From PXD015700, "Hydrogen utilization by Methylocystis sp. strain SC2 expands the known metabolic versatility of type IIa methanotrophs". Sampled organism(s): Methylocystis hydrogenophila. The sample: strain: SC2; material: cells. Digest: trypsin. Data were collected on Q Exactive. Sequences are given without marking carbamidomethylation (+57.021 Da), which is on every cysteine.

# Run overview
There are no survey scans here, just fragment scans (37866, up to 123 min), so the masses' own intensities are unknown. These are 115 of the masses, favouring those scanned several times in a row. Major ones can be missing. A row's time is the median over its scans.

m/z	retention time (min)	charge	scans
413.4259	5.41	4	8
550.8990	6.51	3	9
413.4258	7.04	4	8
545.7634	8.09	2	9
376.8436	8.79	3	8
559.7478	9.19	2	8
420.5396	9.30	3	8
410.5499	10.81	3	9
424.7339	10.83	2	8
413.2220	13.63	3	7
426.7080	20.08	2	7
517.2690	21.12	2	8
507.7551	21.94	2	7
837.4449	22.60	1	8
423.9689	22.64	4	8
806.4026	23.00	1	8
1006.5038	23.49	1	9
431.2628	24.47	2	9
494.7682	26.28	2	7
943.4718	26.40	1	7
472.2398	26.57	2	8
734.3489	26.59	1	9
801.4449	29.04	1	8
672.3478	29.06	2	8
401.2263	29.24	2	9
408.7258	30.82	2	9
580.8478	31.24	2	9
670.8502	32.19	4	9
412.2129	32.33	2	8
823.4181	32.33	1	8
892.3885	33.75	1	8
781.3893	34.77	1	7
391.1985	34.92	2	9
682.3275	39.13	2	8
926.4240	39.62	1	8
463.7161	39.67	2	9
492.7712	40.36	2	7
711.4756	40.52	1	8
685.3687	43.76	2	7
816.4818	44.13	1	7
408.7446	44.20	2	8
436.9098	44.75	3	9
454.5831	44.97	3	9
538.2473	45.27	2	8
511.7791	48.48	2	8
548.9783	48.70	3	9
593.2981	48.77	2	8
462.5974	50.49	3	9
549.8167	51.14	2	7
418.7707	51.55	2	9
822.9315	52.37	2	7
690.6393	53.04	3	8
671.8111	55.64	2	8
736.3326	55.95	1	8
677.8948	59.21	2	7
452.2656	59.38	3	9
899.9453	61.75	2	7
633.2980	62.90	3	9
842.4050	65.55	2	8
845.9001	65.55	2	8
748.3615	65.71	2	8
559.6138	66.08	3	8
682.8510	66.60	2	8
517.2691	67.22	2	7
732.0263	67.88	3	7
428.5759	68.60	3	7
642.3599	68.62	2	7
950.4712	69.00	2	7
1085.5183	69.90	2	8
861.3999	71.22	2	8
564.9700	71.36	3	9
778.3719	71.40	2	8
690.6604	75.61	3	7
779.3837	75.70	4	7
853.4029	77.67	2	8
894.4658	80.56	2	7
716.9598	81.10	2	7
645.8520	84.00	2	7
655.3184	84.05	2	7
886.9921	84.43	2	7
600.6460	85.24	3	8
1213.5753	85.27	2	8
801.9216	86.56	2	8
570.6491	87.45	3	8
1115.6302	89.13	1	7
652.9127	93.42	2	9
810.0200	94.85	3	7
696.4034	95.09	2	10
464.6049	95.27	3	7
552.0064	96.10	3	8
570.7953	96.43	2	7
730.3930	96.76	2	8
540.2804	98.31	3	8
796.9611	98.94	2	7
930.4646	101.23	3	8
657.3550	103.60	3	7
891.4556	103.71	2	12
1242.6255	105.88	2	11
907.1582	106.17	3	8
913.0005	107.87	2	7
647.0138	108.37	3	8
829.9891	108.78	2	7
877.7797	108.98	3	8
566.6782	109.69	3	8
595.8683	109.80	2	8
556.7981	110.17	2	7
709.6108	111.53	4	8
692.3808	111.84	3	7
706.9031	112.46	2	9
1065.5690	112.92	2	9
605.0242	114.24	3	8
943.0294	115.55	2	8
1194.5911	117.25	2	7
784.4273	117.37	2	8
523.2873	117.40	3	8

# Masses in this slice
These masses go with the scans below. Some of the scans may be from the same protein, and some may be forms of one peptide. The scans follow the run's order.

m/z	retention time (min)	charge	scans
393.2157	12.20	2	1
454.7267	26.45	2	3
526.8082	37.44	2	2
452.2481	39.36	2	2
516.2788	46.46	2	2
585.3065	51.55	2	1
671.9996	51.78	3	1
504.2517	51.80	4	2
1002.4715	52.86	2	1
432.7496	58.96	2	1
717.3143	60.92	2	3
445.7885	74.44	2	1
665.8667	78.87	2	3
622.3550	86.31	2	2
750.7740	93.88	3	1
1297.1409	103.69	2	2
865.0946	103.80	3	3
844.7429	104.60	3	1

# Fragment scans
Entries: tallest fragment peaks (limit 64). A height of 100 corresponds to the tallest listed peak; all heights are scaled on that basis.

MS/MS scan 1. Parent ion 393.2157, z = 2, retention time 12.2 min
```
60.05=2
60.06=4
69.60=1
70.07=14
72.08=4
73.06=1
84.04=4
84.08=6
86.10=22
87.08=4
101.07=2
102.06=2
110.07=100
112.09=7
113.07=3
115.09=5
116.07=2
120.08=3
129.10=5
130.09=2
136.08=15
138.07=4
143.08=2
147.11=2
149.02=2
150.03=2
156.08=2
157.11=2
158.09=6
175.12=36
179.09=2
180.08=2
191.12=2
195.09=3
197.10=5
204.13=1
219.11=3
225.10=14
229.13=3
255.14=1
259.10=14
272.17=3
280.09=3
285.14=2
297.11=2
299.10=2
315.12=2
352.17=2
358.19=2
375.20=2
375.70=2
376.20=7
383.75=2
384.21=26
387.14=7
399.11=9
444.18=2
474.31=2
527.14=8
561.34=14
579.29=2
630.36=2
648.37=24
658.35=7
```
Assigned peaks:
175.12: y1 +R
474.31: y4 +VSI
561.34: y5 +S
648.37: y6 +S
225.10: b2 +HS
157.11: y1-H2O
158.09: y1-NH3
630.36: y6-H2O
197.10: a2
384.21: parent-H2O++
60.05: imm. S
72.08: imm. V
86.10: imm. L/I
110.07: imm. H
112.09: imm. R-NH3
Hits:
1. HSSVSIR 95%

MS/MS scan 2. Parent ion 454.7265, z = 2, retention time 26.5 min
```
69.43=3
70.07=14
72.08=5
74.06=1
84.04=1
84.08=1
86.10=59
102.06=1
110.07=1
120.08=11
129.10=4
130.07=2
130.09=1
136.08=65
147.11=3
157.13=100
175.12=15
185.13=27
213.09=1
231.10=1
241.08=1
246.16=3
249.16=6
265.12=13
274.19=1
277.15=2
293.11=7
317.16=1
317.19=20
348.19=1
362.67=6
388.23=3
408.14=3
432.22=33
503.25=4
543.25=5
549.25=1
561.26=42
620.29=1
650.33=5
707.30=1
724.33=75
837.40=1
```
Assigned peaks:
175.12: y1 +R
246.16: y2 +A
317.19: y3 +A
432.22: y4 +D
561.26: y5 +E
724.33: y6 +Y
362.67: y6++
185.13: b2 +AL
348.19: b3 +Y
543.25: y5-H2O
707.30: y6-NH3
157.13: a2
249.16: LY-CO internal
265.12: YE-CO internal
277.15: LY internal
293.11: YE internal
408.14: YED internal
84.04: imm. E-H2O
86.10: imm. L/I
102.06: imm. E
136.08: imm. Y
Hits:
1. ALYEDAAR 99%

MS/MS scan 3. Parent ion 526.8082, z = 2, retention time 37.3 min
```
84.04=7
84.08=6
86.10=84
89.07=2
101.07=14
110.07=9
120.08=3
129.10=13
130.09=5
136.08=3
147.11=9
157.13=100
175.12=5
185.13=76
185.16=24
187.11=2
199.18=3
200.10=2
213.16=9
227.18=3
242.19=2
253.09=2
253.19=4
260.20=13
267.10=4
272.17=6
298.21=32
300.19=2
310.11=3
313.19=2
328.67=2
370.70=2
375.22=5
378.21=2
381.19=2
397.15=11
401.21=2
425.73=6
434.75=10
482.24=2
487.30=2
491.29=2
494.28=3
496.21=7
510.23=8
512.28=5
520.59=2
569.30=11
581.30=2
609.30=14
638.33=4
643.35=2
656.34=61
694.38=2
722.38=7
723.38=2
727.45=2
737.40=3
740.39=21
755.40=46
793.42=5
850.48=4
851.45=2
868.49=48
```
Assigned peaks:
147.11: y1 +K
260.20: y2 +L
375.22: y3 +D
512.28: y4 +H
569.30: y5 +G
656.34: y6 +S
328.67: y6++
755.40: y7 +V
378.21: y7++
868.49: y8 +L
434.75: y8++
491.29: y9++ +I
185.13: b2 +AI
298.21: b3 +L
793.42: b8
129.10: y1-H2O
130.09: y1-NH3
242.19: y2-H2O
494.28: y4-H2O
638.33: y6-H2O
737.40: y7-H2O
850.48: y8-H2O
157.13: a2
185.16: LV-CO internal
187.11: VS internal
199.18: IL-CO internal
213.16: LV internal
227.18: IL internal
253.09: HD internal
300.19: LVS internal
310.11: GHD internal
381.19: VSGH internal
397.15: SGHD internal
84.08: imm. K-NH3
86.10: imm. L/I
110.07: imm. H
Hits:
1. AILVSGHDLK 99%

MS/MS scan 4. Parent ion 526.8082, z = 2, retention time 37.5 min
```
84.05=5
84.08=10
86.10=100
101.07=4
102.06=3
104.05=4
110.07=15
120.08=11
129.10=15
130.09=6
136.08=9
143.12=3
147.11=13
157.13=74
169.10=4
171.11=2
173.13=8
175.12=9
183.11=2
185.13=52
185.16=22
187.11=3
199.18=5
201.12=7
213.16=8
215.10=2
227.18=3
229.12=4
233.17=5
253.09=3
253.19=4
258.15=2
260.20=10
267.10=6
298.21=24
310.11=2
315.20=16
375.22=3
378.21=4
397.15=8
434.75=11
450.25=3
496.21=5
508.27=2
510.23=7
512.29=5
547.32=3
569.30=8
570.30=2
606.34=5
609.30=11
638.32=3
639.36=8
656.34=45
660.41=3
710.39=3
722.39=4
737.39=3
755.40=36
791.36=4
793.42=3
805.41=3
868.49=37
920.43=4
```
The same precursor as scan 3 and at about the same time. Shared peaks include that scan's y3, y4, y5, y6, y7, y7++, y8 and y8++.
Assigned peaks:
147.11: y1 +K
260.20: y2 +L
375.22: y3 +D
512.29: y4 +H
569.30: y5 +G
656.34: y6 +S
755.40: y7 +V
378.21: y7++
868.49: y8 +L
434.75: y8++
185.13: b2 +AI
298.21: b3 +L
793.42: b8
129.10: y1-H2O
130.09: y1-NH3
638.32: y6-H2O
157.13: a2
169.10: VS-H2O internal
185.16: LV-CO internal
187.11: VS internal
199.18: IL-CO internal
201.12: DL-CO internal
213.16: LV internal
227.18: IL internal
229.12: DL internal
253.09: HD internal
310.11: GHD internal
397.15: SGHD internal
84.08: imm. K-NH3
86.10: imm. L/I
110.07: imm. H
Hits:
1. AILVSGHDLK 99%

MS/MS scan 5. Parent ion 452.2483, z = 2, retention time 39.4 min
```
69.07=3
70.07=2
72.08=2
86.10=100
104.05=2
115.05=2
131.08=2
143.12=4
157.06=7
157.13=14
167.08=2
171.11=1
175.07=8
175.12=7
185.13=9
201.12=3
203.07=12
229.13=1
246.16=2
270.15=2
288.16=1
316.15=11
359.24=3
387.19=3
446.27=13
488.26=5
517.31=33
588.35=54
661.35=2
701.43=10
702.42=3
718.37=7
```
Assigned peaks:
175.12: y1 +R
246.16: y2 +A
359.24: y3 +L
446.27: y4 +S
517.31: y5 +A
588.35: y6 +A
701.43: y7 +I
203.07: b2 +SD
316.15: b3 +I
387.19: b4 +A
229.13: y2-NH3
175.07: a2
288.16: a3
157.13: IA-CO internal
185.13: IA internal
201.12: SL internal
86.10: imm. L/I
Hits:
1. SDIAASLAR 99%

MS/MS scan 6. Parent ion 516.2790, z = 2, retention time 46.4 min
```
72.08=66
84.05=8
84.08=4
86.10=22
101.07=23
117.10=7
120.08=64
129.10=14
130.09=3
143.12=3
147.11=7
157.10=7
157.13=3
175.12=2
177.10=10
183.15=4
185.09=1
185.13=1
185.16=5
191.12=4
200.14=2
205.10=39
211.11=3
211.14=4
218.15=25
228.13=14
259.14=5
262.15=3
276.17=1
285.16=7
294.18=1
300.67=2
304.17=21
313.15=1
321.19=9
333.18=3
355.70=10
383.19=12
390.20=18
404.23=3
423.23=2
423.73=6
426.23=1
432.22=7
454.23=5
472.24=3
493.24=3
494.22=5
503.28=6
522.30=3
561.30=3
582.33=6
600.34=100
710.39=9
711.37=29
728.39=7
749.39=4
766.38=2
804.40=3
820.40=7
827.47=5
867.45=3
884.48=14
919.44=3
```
Assigned peaks:
147.11: y1 +K
218.15: y2 +A
333.18: y3 +D
390.20: y4 +G
503.28: y5 +I
600.34: y6 +P
300.67: y6++
728.39: y7 +Q
827.47: y8 +V
884.48: y9 +G
205.10: b2 +FG
304.17: b3 +V
432.22: b4 +Q
129.10: y1-H2O
130.09: y1-NH3
200.14: y2-H2O
582.33: y6-H2O
710.39: y7-H2O
711.37: y7-NH3
355.70: y7-H2O++
177.10: a2
276.17: a3
404.23: a4
157.10: GV internal
183.15: PI-CO internal
211.14: PI internal
228.13: VQ internal
285.16: GVQ internal
383.19: PIGD internal
454.23: PIGDA internal
72.08: imm. V
84.05: imm. Q-NH3
84.08: imm. K-NH3
86.10: imm. L/I
101.07: imm. Q
120.08: imm. F
Hits:
1. FGVQPIGDAK 99%

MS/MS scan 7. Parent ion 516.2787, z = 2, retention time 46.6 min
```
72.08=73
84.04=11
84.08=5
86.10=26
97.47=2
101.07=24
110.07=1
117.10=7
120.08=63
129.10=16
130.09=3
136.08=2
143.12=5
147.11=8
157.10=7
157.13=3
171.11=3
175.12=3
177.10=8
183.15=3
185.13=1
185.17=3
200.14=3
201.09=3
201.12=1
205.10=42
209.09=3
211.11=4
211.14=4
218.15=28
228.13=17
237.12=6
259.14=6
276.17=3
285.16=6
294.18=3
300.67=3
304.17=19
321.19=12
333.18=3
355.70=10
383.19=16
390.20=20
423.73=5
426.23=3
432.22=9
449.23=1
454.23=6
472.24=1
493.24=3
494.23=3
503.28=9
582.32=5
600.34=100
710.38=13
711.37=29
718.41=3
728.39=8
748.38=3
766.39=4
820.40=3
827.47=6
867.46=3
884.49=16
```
The same precursor as scan 6 and at about the same time. Shared peaks include scan 6's y3, y4, y5, y6, y6++, y7, y8 and y9.
Assigned peaks:
147.11: y1 +K
218.15: y2 +A
333.18: y3 +D
390.20: y4 +G
503.28: y5 +I
600.34: y6 +P
300.67: y6++
728.39: y7 +Q
827.47: y8 +V
884.49: y9 +G
205.10: b2 +FG
304.17: b3 +V
432.22: b4 +Q
129.10: y1-H2O
130.09: y1-NH3
200.14: y2-H2O
201.12: y2-NH3
582.32: y6-H2O
710.38: y7-H2O
711.37: y7-NH3
355.70: y7-H2O++
867.46: y9-NH3
177.10: a2
276.17: a3
143.12: IG-CO internal
157.10: GV internal
171.11: IG internal
183.15: PI-CO internal
211.14: PI internal
228.13: VQ internal
285.16: GVQ internal
383.19: PIGD internal
454.23: PIGDA internal
72.08: imm. V
84.04: imm. Q-NH3
84.08: imm. K-NH3
86.10: imm. L/I
101.07: imm. Q
120.08: imm. F
Hits:
1. FGVQPIGDAK 99%

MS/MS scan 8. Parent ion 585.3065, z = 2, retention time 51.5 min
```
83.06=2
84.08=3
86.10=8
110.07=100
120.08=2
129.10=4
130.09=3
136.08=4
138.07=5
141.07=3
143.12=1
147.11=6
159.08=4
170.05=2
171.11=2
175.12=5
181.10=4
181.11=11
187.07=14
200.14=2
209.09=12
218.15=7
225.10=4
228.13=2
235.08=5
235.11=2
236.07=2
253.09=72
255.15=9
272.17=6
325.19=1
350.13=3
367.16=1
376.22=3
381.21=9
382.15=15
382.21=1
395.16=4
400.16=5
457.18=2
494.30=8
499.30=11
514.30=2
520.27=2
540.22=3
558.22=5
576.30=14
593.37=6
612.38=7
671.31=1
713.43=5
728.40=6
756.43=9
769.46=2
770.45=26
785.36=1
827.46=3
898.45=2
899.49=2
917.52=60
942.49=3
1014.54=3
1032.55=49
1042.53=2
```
Assigned peaks:
175.12: y1 +R
272.17: y2 +P
499.30: y5 +GGL
612.38: y6 +I
713.43: y7 +T
770.45: y8 +G
917.52: y9 +F
1032.55: y10 +D
253.09: b2 +HD
400.16: b3 +F
457.18: b4 +G
671.31: b6 +TI
785.36: b8 +GG
255.15: y2-NH3
1014.54: y10-H2O
235.08: b2-H2O
382.15: b3-H2O
540.22: b5-H2O
225.10: a2
576.30: parent-H2O++
141.07: GT-H2O internal
143.12: IG-CO internal
159.08: GT internal
171.11: IG internal
228.13: IGG internal
325.19: GGLP internal
86.10: imm. L/I
110.07: imm. H
120.08: imm. F
Hits:
1. HDFGTIGGLPR 99%
Probably mixed in: EPGEYVLYAK, 2+, precursor 584.80. Ions: y1 147.11, y2 218.15, y3 381.21, y4 494.30, y5 593.37, y6 756.43, y8 942.49

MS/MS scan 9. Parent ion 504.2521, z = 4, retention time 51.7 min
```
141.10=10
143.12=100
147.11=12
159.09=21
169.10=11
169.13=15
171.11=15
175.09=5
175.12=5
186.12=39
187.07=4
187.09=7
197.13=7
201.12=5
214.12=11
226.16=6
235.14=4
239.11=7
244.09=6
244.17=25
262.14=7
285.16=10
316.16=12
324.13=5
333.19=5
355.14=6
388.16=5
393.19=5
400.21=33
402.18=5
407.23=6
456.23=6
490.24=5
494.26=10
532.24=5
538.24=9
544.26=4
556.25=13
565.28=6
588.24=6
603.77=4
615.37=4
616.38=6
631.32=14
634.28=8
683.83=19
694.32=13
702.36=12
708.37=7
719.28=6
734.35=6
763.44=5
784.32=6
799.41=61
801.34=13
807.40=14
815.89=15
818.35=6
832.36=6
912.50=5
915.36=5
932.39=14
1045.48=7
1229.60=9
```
Assigned peaks:
147.11: y1 +K
244.17: y2 +P
407.23: y3 +Y
494.26: y4 +S
631.32: y5 +H
316.16: y5++
702.36: y6 +A
799.41: y7 +P
400.21: y7++
912.50: y8 +L
1229.60: y11 +GEM
683.83: y12++ +H
456.23: y12+++
734.35: y13++ +T
815.89: y14++ +Y
544.26: y14+++
171.11: b2 +GI
285.16: b3 +N
226.16: y2-H2O
143.12: a2
141.10: PA-CO internal
169.10: PA internal
186.12: NV-CO internal
187.07: GE internal
214.12: NV internal
239.11: TH internal
324.13: HGE internal
388.16: HSY internal
393.19: PAHS internal
402.18: YTH internal
556.25: PAHSY internal
Hits:
1. GINVYTHGEMLPAHSYPK 99%

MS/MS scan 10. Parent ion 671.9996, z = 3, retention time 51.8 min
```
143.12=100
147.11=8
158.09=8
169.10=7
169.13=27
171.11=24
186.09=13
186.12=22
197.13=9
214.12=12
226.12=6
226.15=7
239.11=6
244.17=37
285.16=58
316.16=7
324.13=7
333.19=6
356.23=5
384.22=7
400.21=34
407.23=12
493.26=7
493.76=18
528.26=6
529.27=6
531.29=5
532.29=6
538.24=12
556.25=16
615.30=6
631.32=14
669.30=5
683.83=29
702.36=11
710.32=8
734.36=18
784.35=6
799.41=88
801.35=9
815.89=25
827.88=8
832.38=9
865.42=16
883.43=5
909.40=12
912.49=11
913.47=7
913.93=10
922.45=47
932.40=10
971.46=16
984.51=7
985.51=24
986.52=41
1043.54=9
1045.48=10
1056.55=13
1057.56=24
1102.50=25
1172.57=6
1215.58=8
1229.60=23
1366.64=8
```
Same neutral mass as scan 9, in a different charge state and at about the same time. Recurring here: scan 9's y6, y7, y7++, y8, y11, y12++, y13++ and y14++.
Assigned peaks:
147.11: y1 +K
244.17: y2 +P
407.23: y3 +Y
631.32: y5 +HS
316.16: y5++
702.36: y6 +A
799.41: y7 +P
400.21: y7++
912.49: y8 +L
1043.54: y9 +M
1172.57: y10 +E
1229.60: y11 +G
615.30: y11++
683.83: y12++ +H
734.36: y13++ +T
815.89: y14++ +Y
865.42: y15++ +V
922.45: y16++ +N
171.11: b2 +GI
285.16: b3 +N
384.22: b4 +V
971.46: b9
1102.50: b10 +M
1215.58: b11 +L
226.15: y2-H2O
913.93: y16-NH3++
529.27: b5-H2O
143.12: a2
356.23: a4
169.10: PA internal
186.12: NV-CO internal
214.12: NV internal
239.11: TH internal
324.13: HGE internal
556.25: PAHSY internal
Hits:
1. GINVYTHGEMLPAHSYPK 99%

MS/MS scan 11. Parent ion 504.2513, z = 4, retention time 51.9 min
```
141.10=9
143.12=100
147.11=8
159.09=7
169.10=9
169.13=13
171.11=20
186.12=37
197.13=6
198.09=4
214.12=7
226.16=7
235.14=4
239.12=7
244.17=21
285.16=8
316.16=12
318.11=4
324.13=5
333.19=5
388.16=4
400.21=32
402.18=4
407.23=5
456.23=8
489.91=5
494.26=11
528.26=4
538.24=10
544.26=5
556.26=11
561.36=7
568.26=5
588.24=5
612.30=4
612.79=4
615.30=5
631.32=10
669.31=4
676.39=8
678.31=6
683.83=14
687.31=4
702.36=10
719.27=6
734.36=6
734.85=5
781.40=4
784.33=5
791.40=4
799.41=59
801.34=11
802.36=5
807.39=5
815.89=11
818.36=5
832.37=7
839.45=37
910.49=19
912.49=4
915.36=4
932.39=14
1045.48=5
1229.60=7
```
Same neutral mass as scan 10, in a different charge state and at about the same time. The peaks in common include scan 10's y7, y7++, y8, y11, y11++, y12++, y13++ and y14++.
Assigned peaks:
147.11: y1 +K
244.17: y2 +P
407.23: y3 +Y
494.26: y4 +S
631.32: y5 +H
316.16: y5++
702.36: y6 +A
799.41: y7 +P
400.21: y7++
912.49: y8 +L
1229.60: y11 +GEM
615.30: y11++
683.83: y12++ +H
456.23: y12+++
734.36: y13++ +T
489.91: y13+++
815.89: y14++ +Y
544.26: y14+++
171.11: b2 +GI
285.16: b3 +N
226.16: y2-H2O
781.40: y7-H2O
143.12: a2
141.10: PA-CO internal
169.10: PA internal
186.12: NV-CO internal
214.12: NV internal
239.12: TH internal
318.11: GEM internal
324.13: HGE internal
388.16: HSY internal
402.18: YTH internal
Hits:
1. GINVYTHGEMLPAHSYPK 99%

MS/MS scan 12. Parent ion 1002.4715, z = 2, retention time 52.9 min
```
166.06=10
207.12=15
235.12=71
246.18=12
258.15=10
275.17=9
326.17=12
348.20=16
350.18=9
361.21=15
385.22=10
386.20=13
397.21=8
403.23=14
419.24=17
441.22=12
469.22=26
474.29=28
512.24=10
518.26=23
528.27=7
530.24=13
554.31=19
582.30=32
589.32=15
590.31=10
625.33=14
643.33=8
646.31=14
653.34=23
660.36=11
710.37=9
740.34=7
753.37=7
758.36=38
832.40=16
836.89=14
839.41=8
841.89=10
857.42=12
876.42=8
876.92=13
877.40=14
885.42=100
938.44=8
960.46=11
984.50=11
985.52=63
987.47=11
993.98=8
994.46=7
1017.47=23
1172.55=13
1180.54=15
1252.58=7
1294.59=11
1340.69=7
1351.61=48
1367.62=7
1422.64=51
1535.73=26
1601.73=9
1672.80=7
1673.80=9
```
Assigned peaks:
275.17: y2 +QK
403.23: y3 +Q
518.26: y4 +D
646.31: y5 +Q
832.40: y6 +W
960.46: y8 +GA
1017.47: y9 +G
1180.54: y10 +Y
1294.59: y11 +N
1351.61: y12 +G
1422.64: y13 +A
1535.73: y14 +L
1672.80: y15 +H
836.89: y15++
885.42: y16++ +P
469.22: b4
582.30: b5 +L
653.34: b6 +A
710.37: b7 +G
987.47: b9 +NY
1172.55: b12 +GGA
1601.73: b15 +WQD
258.15: y2-NH3
385.22: y3-H2O
386.20: y3-NH3
876.42: y16-H2O++
876.92: y16-NH3++
441.22: a4
554.31: a5
207.12: PH-CO internal
235.12: PH internal
348.20: PHL internal
419.24: PHLA internal
590.31: PHLAGN internal
1673.80: y15 isotope
Hits:
1. AYPHLAGNYGGAWQDQQK 99%

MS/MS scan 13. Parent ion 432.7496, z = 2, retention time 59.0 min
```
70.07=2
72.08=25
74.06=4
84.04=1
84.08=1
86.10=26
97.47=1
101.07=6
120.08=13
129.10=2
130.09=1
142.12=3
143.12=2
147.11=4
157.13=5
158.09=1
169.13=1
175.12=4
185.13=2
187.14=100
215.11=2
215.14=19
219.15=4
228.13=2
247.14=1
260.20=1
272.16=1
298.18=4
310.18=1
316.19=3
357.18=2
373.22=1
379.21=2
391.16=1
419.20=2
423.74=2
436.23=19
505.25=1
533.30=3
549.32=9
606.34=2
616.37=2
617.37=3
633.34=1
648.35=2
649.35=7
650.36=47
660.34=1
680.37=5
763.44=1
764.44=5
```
Assigned peaks:
175.12: y1 +R
379.21: y3 +FG
436.23: y4 +G
549.32: y5 +I
650.36: y6 +T
763.44: y7 +I
215.14: b2 +TI
316.19: b3 +T
158.09: y1-NH3
215.11: y2-NH3
419.20: y4-NH3
633.34: y6-NH3
373.22: y7-H2O++
298.18: b3-H2O
74.06: a1
187.14: a2
423.74: parent-H2O++
272.16: TIG internal
86.10: imm. L/I
120.08: imm. F
Hits:
1. TITIGFGR 99%

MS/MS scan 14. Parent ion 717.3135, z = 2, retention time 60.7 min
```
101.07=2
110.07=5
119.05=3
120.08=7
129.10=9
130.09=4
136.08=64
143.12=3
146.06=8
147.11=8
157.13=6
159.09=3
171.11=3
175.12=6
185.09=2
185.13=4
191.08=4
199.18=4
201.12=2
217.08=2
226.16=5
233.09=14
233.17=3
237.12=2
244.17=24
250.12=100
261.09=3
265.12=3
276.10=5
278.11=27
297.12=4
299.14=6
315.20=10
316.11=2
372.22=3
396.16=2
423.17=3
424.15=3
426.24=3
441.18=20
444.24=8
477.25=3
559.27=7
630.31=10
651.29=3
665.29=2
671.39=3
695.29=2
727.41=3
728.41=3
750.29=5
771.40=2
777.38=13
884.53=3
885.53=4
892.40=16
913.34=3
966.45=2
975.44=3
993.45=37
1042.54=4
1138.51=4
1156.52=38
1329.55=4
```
Assigned peaks:
147.11: y1 +K
244.17: y2 +P
315.20: y3 +A
444.24: y4 +E
559.27: y5 +D
630.31: y6 +A
777.38: y7 +F
892.40: y8 +D
993.45: y9 +T
1156.52: y10 +Y
278.11: b2 +NY
441.18: b3 +Y
129.10: y1-H2O
130.09: y1-NH3
226.16: y2-H2O
426.24: y4-H2O
975.44: y9-H2O
1138.51: y10-H2O
651.29: y11-H2O++
261.09: b2-NH3
423.17: b3-H2O
424.15: b3-NH3
250.12: a2
217.08: TD internal
237.12: YT-CO internal
265.12: YT internal
316.11: ADE internal
120.08: imm. F
136.08: imm. Y
Hits:
1. NYYTDFADEAPK 99%

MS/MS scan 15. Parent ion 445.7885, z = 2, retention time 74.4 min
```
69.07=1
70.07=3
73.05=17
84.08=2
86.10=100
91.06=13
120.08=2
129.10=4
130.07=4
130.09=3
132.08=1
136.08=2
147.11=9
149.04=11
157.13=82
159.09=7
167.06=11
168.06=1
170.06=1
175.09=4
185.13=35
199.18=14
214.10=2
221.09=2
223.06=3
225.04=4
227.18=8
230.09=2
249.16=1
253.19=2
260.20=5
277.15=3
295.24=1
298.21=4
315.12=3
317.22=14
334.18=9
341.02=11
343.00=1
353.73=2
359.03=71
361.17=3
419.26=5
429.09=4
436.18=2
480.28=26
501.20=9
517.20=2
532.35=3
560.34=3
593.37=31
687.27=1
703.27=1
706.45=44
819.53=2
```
Assigned peaks:
147.11: y1 +K
260.20: y2 +L
317.22: y3 +G
480.28: y4 +Y
593.37: y5 +L
706.45: y6 +I
353.73: y6++
819.53: y7 +L
185.13: b2 +AL
298.21: b3 +I
129.10: y1-H2O
130.09: y1-NH3
157.13: a2
199.18: LI-CO internal
221.09: YG internal
227.18: LI internal
249.16: LY-CO internal
277.15: LY internal
334.18: LYG internal
84.08: imm. K-NH3
86.10: imm. L/I
136.08: imm. Y
Hits:
1. ALILYGLK 99%

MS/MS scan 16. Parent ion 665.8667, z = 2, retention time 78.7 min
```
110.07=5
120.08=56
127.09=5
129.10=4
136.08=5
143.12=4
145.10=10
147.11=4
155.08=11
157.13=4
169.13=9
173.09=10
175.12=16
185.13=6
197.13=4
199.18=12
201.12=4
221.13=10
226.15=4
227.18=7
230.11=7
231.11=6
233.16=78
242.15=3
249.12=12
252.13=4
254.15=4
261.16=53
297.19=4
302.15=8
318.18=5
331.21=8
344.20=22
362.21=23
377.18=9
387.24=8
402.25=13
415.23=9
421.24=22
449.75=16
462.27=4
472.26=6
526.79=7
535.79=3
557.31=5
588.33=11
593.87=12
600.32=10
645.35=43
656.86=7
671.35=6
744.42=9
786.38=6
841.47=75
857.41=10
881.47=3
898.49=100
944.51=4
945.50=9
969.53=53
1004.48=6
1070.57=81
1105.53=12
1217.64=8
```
Assigned peaks:
175.12: y1 +R
331.21: y3 +GV
402.25: y4 +A
588.33: y5 +W
645.35: y6 +G
744.42: y7 +V
841.47: y8 +P
421.24: y8++
898.49: y9 +G
449.75: y9++
969.53: y10 +A
1070.57: y11 +T
535.79: y11++
1217.64: y12 +F
261.16: b2 +IF
362.21: b3 +T
881.47: y9-NH3
526.79: y11-H2O++
600.32: y12-H2O++
344.20: b3-H2O
415.23: b4-H2O
472.26: b5-H2O
233.16: a2
656.86: parent-H2O++
127.09: GP-CO internal
145.10: TA-CO internal
155.08: GP internal
169.13: PV-CO internal
173.09: TA internal
197.13: PV internal
221.13: FT-CO internal
230.11: TAG internal
231.11: FT-H2O internal
249.12: FT internal
254.15: GPV internal
377.18: FTAG internal
120.08: imm. F
Hits:
1. IFTAGPVGWAGVR 99%

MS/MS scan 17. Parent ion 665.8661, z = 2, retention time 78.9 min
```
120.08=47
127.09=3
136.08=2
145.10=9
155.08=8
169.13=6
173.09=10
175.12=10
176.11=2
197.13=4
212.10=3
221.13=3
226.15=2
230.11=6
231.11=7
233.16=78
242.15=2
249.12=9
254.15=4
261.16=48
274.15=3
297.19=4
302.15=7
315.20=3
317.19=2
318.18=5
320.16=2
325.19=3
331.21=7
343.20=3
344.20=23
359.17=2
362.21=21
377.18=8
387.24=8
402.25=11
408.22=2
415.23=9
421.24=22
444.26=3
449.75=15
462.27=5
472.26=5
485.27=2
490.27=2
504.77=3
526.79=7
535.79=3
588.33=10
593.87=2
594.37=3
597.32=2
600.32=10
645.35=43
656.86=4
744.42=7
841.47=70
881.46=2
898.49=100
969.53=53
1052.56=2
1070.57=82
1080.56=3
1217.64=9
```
The same precursor as scan 16 and at about the same time. The peaks in common include that scan's y8, y8++, y9, y9++, y10, y11, y11++ and y12.
Assigned peaks:
175.12: y1 +R
331.21: y3 +GV
402.25: y4 +A
588.33: y5 +W
645.35: y6 +G
744.42: y7 +V
841.47: y8 +P
421.24: y8++
898.49: y9 +G
449.75: y9++
969.53: y10 +A
485.27: y10++
1070.57: y11 +T
535.79: y11++
1217.64: y12 +F
261.16: b2 +IF
362.21: b3 +T
490.27: b5 +AG
881.46: y9-NH3
1052.56: y11-H2O
526.79: y11-H2O++
600.32: y12-H2O++
344.20: b3-H2O
415.23: b4-H2O
472.26: b5-H2O
233.16: a2
462.27: a5
656.86: parent-H2O++
127.09: GP-CO internal
145.10: TA-CO internal
155.08: GP internal
169.13: PV-CO internal
173.09: TA internal
197.13: PV internal
212.10: TAG-H2O internal
221.13: FT-CO internal
230.11: TAG internal
231.11: FT-H2O internal
249.12: FT internal
254.15: GPV internal
302.15: FTA-H2O internal
320.16: FTA internal
325.19: AGPV internal
377.18: FTAG internal
120.08: imm. F
Hits:
1. IFTAGPVGWAGVR 99%

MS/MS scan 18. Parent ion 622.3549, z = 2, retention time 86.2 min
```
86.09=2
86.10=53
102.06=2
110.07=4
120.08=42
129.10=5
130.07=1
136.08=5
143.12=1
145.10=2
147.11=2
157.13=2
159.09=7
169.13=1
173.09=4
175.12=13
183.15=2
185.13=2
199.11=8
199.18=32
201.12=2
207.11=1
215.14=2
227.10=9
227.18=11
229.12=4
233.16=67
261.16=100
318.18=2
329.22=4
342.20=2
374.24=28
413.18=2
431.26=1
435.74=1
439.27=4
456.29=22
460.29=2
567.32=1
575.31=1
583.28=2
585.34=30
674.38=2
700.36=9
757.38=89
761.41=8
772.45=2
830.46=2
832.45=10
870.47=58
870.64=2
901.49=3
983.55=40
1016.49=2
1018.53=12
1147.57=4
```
Assigned peaks:
175.12: y1 +R
456.29: y4 +PAI
585.34: y5 +E
700.36: y6 +D
757.38: y7 +G
870.47: y8 +I
435.74: y8++
983.55: y9 +L
261.16: b2 +FL
374.24: b3 +L
439.27: y4-NH3
567.32: y5-H2O
233.16: a2
157.13: AI-CO internal
185.13: AI internal
199.11: EP-CO internal
199.18: LL-CO internal
227.10: EP internal
227.18: LL internal
86.10: imm. L/I
102.06: imm. E
120.08: imm. F
Hits:
1. FLLIGDEPAIR 99%

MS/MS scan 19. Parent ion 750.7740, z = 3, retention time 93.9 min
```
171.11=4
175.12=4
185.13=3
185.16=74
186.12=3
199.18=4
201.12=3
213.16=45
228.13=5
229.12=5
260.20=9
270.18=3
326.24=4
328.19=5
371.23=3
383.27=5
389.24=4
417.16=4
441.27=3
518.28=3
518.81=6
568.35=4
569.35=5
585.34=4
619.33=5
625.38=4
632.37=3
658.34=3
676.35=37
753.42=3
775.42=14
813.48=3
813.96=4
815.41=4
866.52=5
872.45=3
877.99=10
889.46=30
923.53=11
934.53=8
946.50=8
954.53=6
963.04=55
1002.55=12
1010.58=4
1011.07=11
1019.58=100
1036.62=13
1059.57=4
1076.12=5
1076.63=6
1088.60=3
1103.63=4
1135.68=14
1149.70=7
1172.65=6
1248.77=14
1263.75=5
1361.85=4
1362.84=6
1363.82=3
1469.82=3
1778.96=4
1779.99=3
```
Assigned peaks:
260.20: y2 +IK
389.24: y3 +E
518.28: y4 +E
619.33: y5 +T
676.35: y6 +G
775.42: y7 +V
889.46: y8 +N
1002.55: y9 +L
1172.65: y11 +GL
1469.82: y14 +PTV
877.99: y16++ +ER
934.53: y17++ +L
963.04: y18++ +G
1019.58: y19++ +L
1076.12: y20++ +I
213.16: b2 +VI
326.24: b3 +L
383.27: b4 +G
1135.68: b11
568.35: b11++
1248.77: b12 +L
1361.85: b13 +L
371.23: y3-H2O
658.34: y6-H2O
872.45: y8-NH3
954.53: y18-NH3++
1010.58: y19-H2O++
1011.07: y19-NH3++
185.16: a2
171.11: LG internal
201.12: TV internal
228.13: LN internal
270.18: VGL internal
417.16: GTEE internal
Hits:
1. VILGLERPTVGLLNVGTEEIK 99%

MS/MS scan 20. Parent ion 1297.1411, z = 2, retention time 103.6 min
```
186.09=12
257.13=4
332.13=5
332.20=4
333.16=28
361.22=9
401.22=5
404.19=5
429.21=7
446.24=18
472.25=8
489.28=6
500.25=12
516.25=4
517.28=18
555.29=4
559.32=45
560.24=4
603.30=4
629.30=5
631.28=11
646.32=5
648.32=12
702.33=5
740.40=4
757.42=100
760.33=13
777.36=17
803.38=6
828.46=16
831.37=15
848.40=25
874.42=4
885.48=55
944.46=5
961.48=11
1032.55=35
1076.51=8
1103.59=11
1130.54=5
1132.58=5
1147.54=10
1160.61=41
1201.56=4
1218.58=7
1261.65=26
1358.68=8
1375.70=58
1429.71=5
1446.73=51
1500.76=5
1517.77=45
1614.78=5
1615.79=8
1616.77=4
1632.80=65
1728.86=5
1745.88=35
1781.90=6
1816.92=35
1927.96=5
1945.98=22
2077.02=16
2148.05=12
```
Assigned peaks:
361.22: y3 +SVR
559.32: y5 +PT
757.42: y7 +PT
828.46: y8 +A
885.48: y9 +G
1032.55: y10 +F
1103.59: y11 +A
1160.61: y12 +G
1261.65: y13 +T
1375.70: y14 +N
1446.73: y15 +A
1517.77: y16 +A
1632.80: y17 +D
1745.88: y18 +L
1816.92: y19 +A
1945.98: y20 +E
2148.05: y22 +AM
186.09: b2 +AN
333.16: b3 +F
446.24: b4 +L
517.28: b5 +A
648.32: b6 +M
777.36: b7 +E
848.40: b8 +A
961.48: b9 +L
1076.51: b10 +D
1147.54: b11 +A
1218.58: b12 +A
740.40: y7-NH3
1358.68: y14-NH3
1429.71: y15-NH3
1500.76: y16-NH3
1614.78: y17-H2O
1728.86: y18-NH3
1927.96: y20-H2O
429.21: b4-NH3
500.25: b5-NH3
760.33: b7-NH3
831.37: b8-NH3
944.46: b9-NH3
1201.56: b12-NH3
489.28: a5
257.13: AAN internal
332.13: AME internal
332.20: FLA internal
1615.79: y17-H2O isotope
Hits:
1. ANFLAMEALDAANTGAFGAPTPTSVR 99%

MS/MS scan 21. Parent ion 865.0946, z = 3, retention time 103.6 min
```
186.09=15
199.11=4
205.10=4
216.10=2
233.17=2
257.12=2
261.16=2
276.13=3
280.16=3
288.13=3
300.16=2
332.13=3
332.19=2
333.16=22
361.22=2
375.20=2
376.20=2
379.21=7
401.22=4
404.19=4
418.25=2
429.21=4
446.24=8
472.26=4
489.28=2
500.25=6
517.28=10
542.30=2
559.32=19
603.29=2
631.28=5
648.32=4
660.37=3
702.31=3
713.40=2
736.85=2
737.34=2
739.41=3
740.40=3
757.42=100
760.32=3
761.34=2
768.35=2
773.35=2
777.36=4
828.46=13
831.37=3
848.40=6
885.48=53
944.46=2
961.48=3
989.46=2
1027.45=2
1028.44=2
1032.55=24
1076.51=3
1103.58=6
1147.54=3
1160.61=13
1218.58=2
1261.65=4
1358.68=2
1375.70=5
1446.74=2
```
The same neutral mass as scan 20, at another charge and at about the same time. The peaks in common include that scan's y8, y9, y10, y11, y12, y13, y14 and y15.
Assigned peaks:
361.22: y3 +SVR
559.32: y5 +PT
280.16: y5++
660.37: y6 +T
757.42: y7 +P
379.21: y7++
828.46: y8 +A
885.48: y9 +G
1032.55: y10 +F
1103.58: y11 +A
1160.61: y12 +G
1261.65: y13 +T
1375.70: y14 +N
1446.74: y15 +A
186.09: b2 +AN
333.16: b3 +F
446.24: b4 +L
517.28: b5 +A
648.32: b6 +M
777.36: b7 +E
848.40: b8 +A
961.48: b9 +L
1076.51: b10 +D
1147.54: b11 +A
1218.58: b12 +A
739.41: y7-H2O
1358.68: y14-NH3
429.21: b4-NH3
500.25: b5-NH3
631.28: b6-NH3
831.37: b8-NH3
944.46: b9-NH3
418.25: a4
489.28: a5
199.11: PT internal
205.10: FG internal
216.10: NT internal
233.17: FL-CO internal
257.12: AAN internal
261.16: FL internal
276.13: GAF internal
300.16: ALD internal
332.13: AME internal
332.19: FLA internal
375.20: NFL internal
Hits:
1. ANFLAMEALDAANTGAFGAPTPTSVR 99%

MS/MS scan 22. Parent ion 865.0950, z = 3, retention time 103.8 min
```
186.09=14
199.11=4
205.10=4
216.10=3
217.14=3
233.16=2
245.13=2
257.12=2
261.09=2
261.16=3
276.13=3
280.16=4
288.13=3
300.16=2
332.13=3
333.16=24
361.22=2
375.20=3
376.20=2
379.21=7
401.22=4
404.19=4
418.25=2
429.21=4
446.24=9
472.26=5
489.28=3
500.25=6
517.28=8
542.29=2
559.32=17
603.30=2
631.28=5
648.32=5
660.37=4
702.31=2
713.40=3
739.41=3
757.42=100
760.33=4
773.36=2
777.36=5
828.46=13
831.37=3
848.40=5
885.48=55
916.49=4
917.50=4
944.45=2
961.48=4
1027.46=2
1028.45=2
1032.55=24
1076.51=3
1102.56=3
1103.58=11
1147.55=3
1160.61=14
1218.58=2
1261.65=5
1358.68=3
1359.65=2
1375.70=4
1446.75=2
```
Same precursor as scan 21 and at about the same time. Recurring here: scan 21's y7++, y8, y9, y10, y11, y12, y13 and y14.
Assigned peaks:
361.22: y3 +SVR
559.32: y5 +PT
280.16: y5++
660.37: y6 +T
757.42: y7 +P
379.21: y7++
828.46: y8 +A
885.48: y9 +G
1032.55: y10 +F
1103.58: y11 +A
1160.61: y12 +G
1261.65: y13 +T
1375.70: y14 +N
186.09: b2 +AN
333.16: b3 +F
446.24: b4 +L
517.28: b5 +A
648.32: b6 +M
777.36: b7 +E
848.40: b8 +A
961.48: b9 +L
1076.51: b10 +D
1147.55: b11 +A
1218.58: b12 +A
542.29: y5-NH3
739.41: y7-H2O
1358.68: y14-NH3
429.21: b4-NH3
500.25: b5-NH3
831.37: b8-NH3
944.45: b9-NH3
489.28: a5
199.11: PT internal
205.10: FG internal
216.10: NT internal
233.16: FL-CO internal
257.12: AAN internal
261.09: ME internal
261.16: FL internal
276.13: GAF internal
300.16: ALD internal
332.13: AME internal
375.20: NFL internal
Hits:
1. ANFLAMEALDAANTGAFGAPTPTSVR 99%

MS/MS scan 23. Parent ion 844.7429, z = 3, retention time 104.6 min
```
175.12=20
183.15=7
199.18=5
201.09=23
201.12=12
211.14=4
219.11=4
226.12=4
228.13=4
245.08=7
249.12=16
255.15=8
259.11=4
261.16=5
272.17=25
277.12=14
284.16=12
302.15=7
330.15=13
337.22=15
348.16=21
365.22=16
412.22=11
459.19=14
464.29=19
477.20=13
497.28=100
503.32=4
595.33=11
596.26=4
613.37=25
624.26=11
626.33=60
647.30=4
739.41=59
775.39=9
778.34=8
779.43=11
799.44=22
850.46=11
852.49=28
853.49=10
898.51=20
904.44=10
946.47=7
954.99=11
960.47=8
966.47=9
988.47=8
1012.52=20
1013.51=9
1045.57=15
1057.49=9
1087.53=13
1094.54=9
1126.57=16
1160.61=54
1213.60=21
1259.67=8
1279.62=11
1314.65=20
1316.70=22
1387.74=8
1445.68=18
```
Assigned peaks:
175.12: y1 +R
272.17: y2 +P
497.28: y4 +PQ
626.33: y5 +E
739.41: y6 +I
852.49: y7 +L
1012.52: y8 +C
1126.57: y9 +N
1213.60: y10 +S
1314.65: y11 +T
1445.68: y12 +M
954.99: y17++
277.12: b2 +EF
348.16: b3 +A
477.20: b4 +E
624.26: b5 +F
778.34: b7 +PG
988.47: b9 +PI
1087.53: b10 +V
255.15: y2-NH3
946.47: y17-NH3++
259.11: b2-H2O
330.15: b3-H2O
459.19: b4-H2O
249.12: a2
183.15: PI-CO internal
201.09: AE internal
211.14: PI internal
219.11: FA internal
226.12: PQ internal
365.22: PGPI internal
464.29: PGPIV internal
595.33: PGPIVM internal
Hits:
1. EFAEFPGPIVMTSNCLIEPQPR 99%

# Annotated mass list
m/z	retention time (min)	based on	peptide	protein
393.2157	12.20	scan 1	HSSVSIR	plsX
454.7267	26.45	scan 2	ALYEDAAR	hcp
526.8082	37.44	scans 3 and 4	AILVSGHDLK	hcp
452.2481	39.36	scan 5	SDIAASLAR	hcp
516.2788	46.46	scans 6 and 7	FGVQPIGDAK	a variant or close relative of hcp
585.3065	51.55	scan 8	HDFGTIGGLPR	hcp
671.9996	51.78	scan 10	GINVYTHGEMLPAHSYPK	hcp
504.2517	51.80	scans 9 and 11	GINVYTHGEMLPAHSYPK	hcp
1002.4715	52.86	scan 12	AYPHLAGNYGGAWQDQQK	hcp
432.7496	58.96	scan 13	TITIGFGR	hcp
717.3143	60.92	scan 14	NYYTDFADEAPK	hcp
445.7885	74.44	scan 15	ALILYGLK	hcp
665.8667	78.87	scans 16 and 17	IFTAGPVGWAGVR	hcp
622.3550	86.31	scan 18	FLLIGDEPAIR	plsX
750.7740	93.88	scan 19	VILGLERPTVGLLNVGTEEIK	plsX
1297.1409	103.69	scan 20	ANFLAMEALDAANTGAFGAPTPTSVR	hcp
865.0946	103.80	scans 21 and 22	ANFLAMEALDAANTGAFGAPTPTSVR	hcp
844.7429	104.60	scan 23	EFAEFPGPIVMTSNCLIEPQPR	hcp

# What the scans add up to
- Scans 1, 18 and 19: 3 peptides of Phosphate acyltransferase (plsX, A0ABX6EDW7, Methylocystis rosea). These scans cover residues 37-47, 64-70 and 171-191 of its 358 residues.
- Scans 2, 3, 4, 5, 6, 7, 8, 9, 10, 11, 12, 13, 14, 15, 16, 17, 20, 21, 22 and 23: 13 peptides of Hydroxylamine reductase (hcp, A0A3G8M4L7, Methylocystis rosea) or of its close relatives.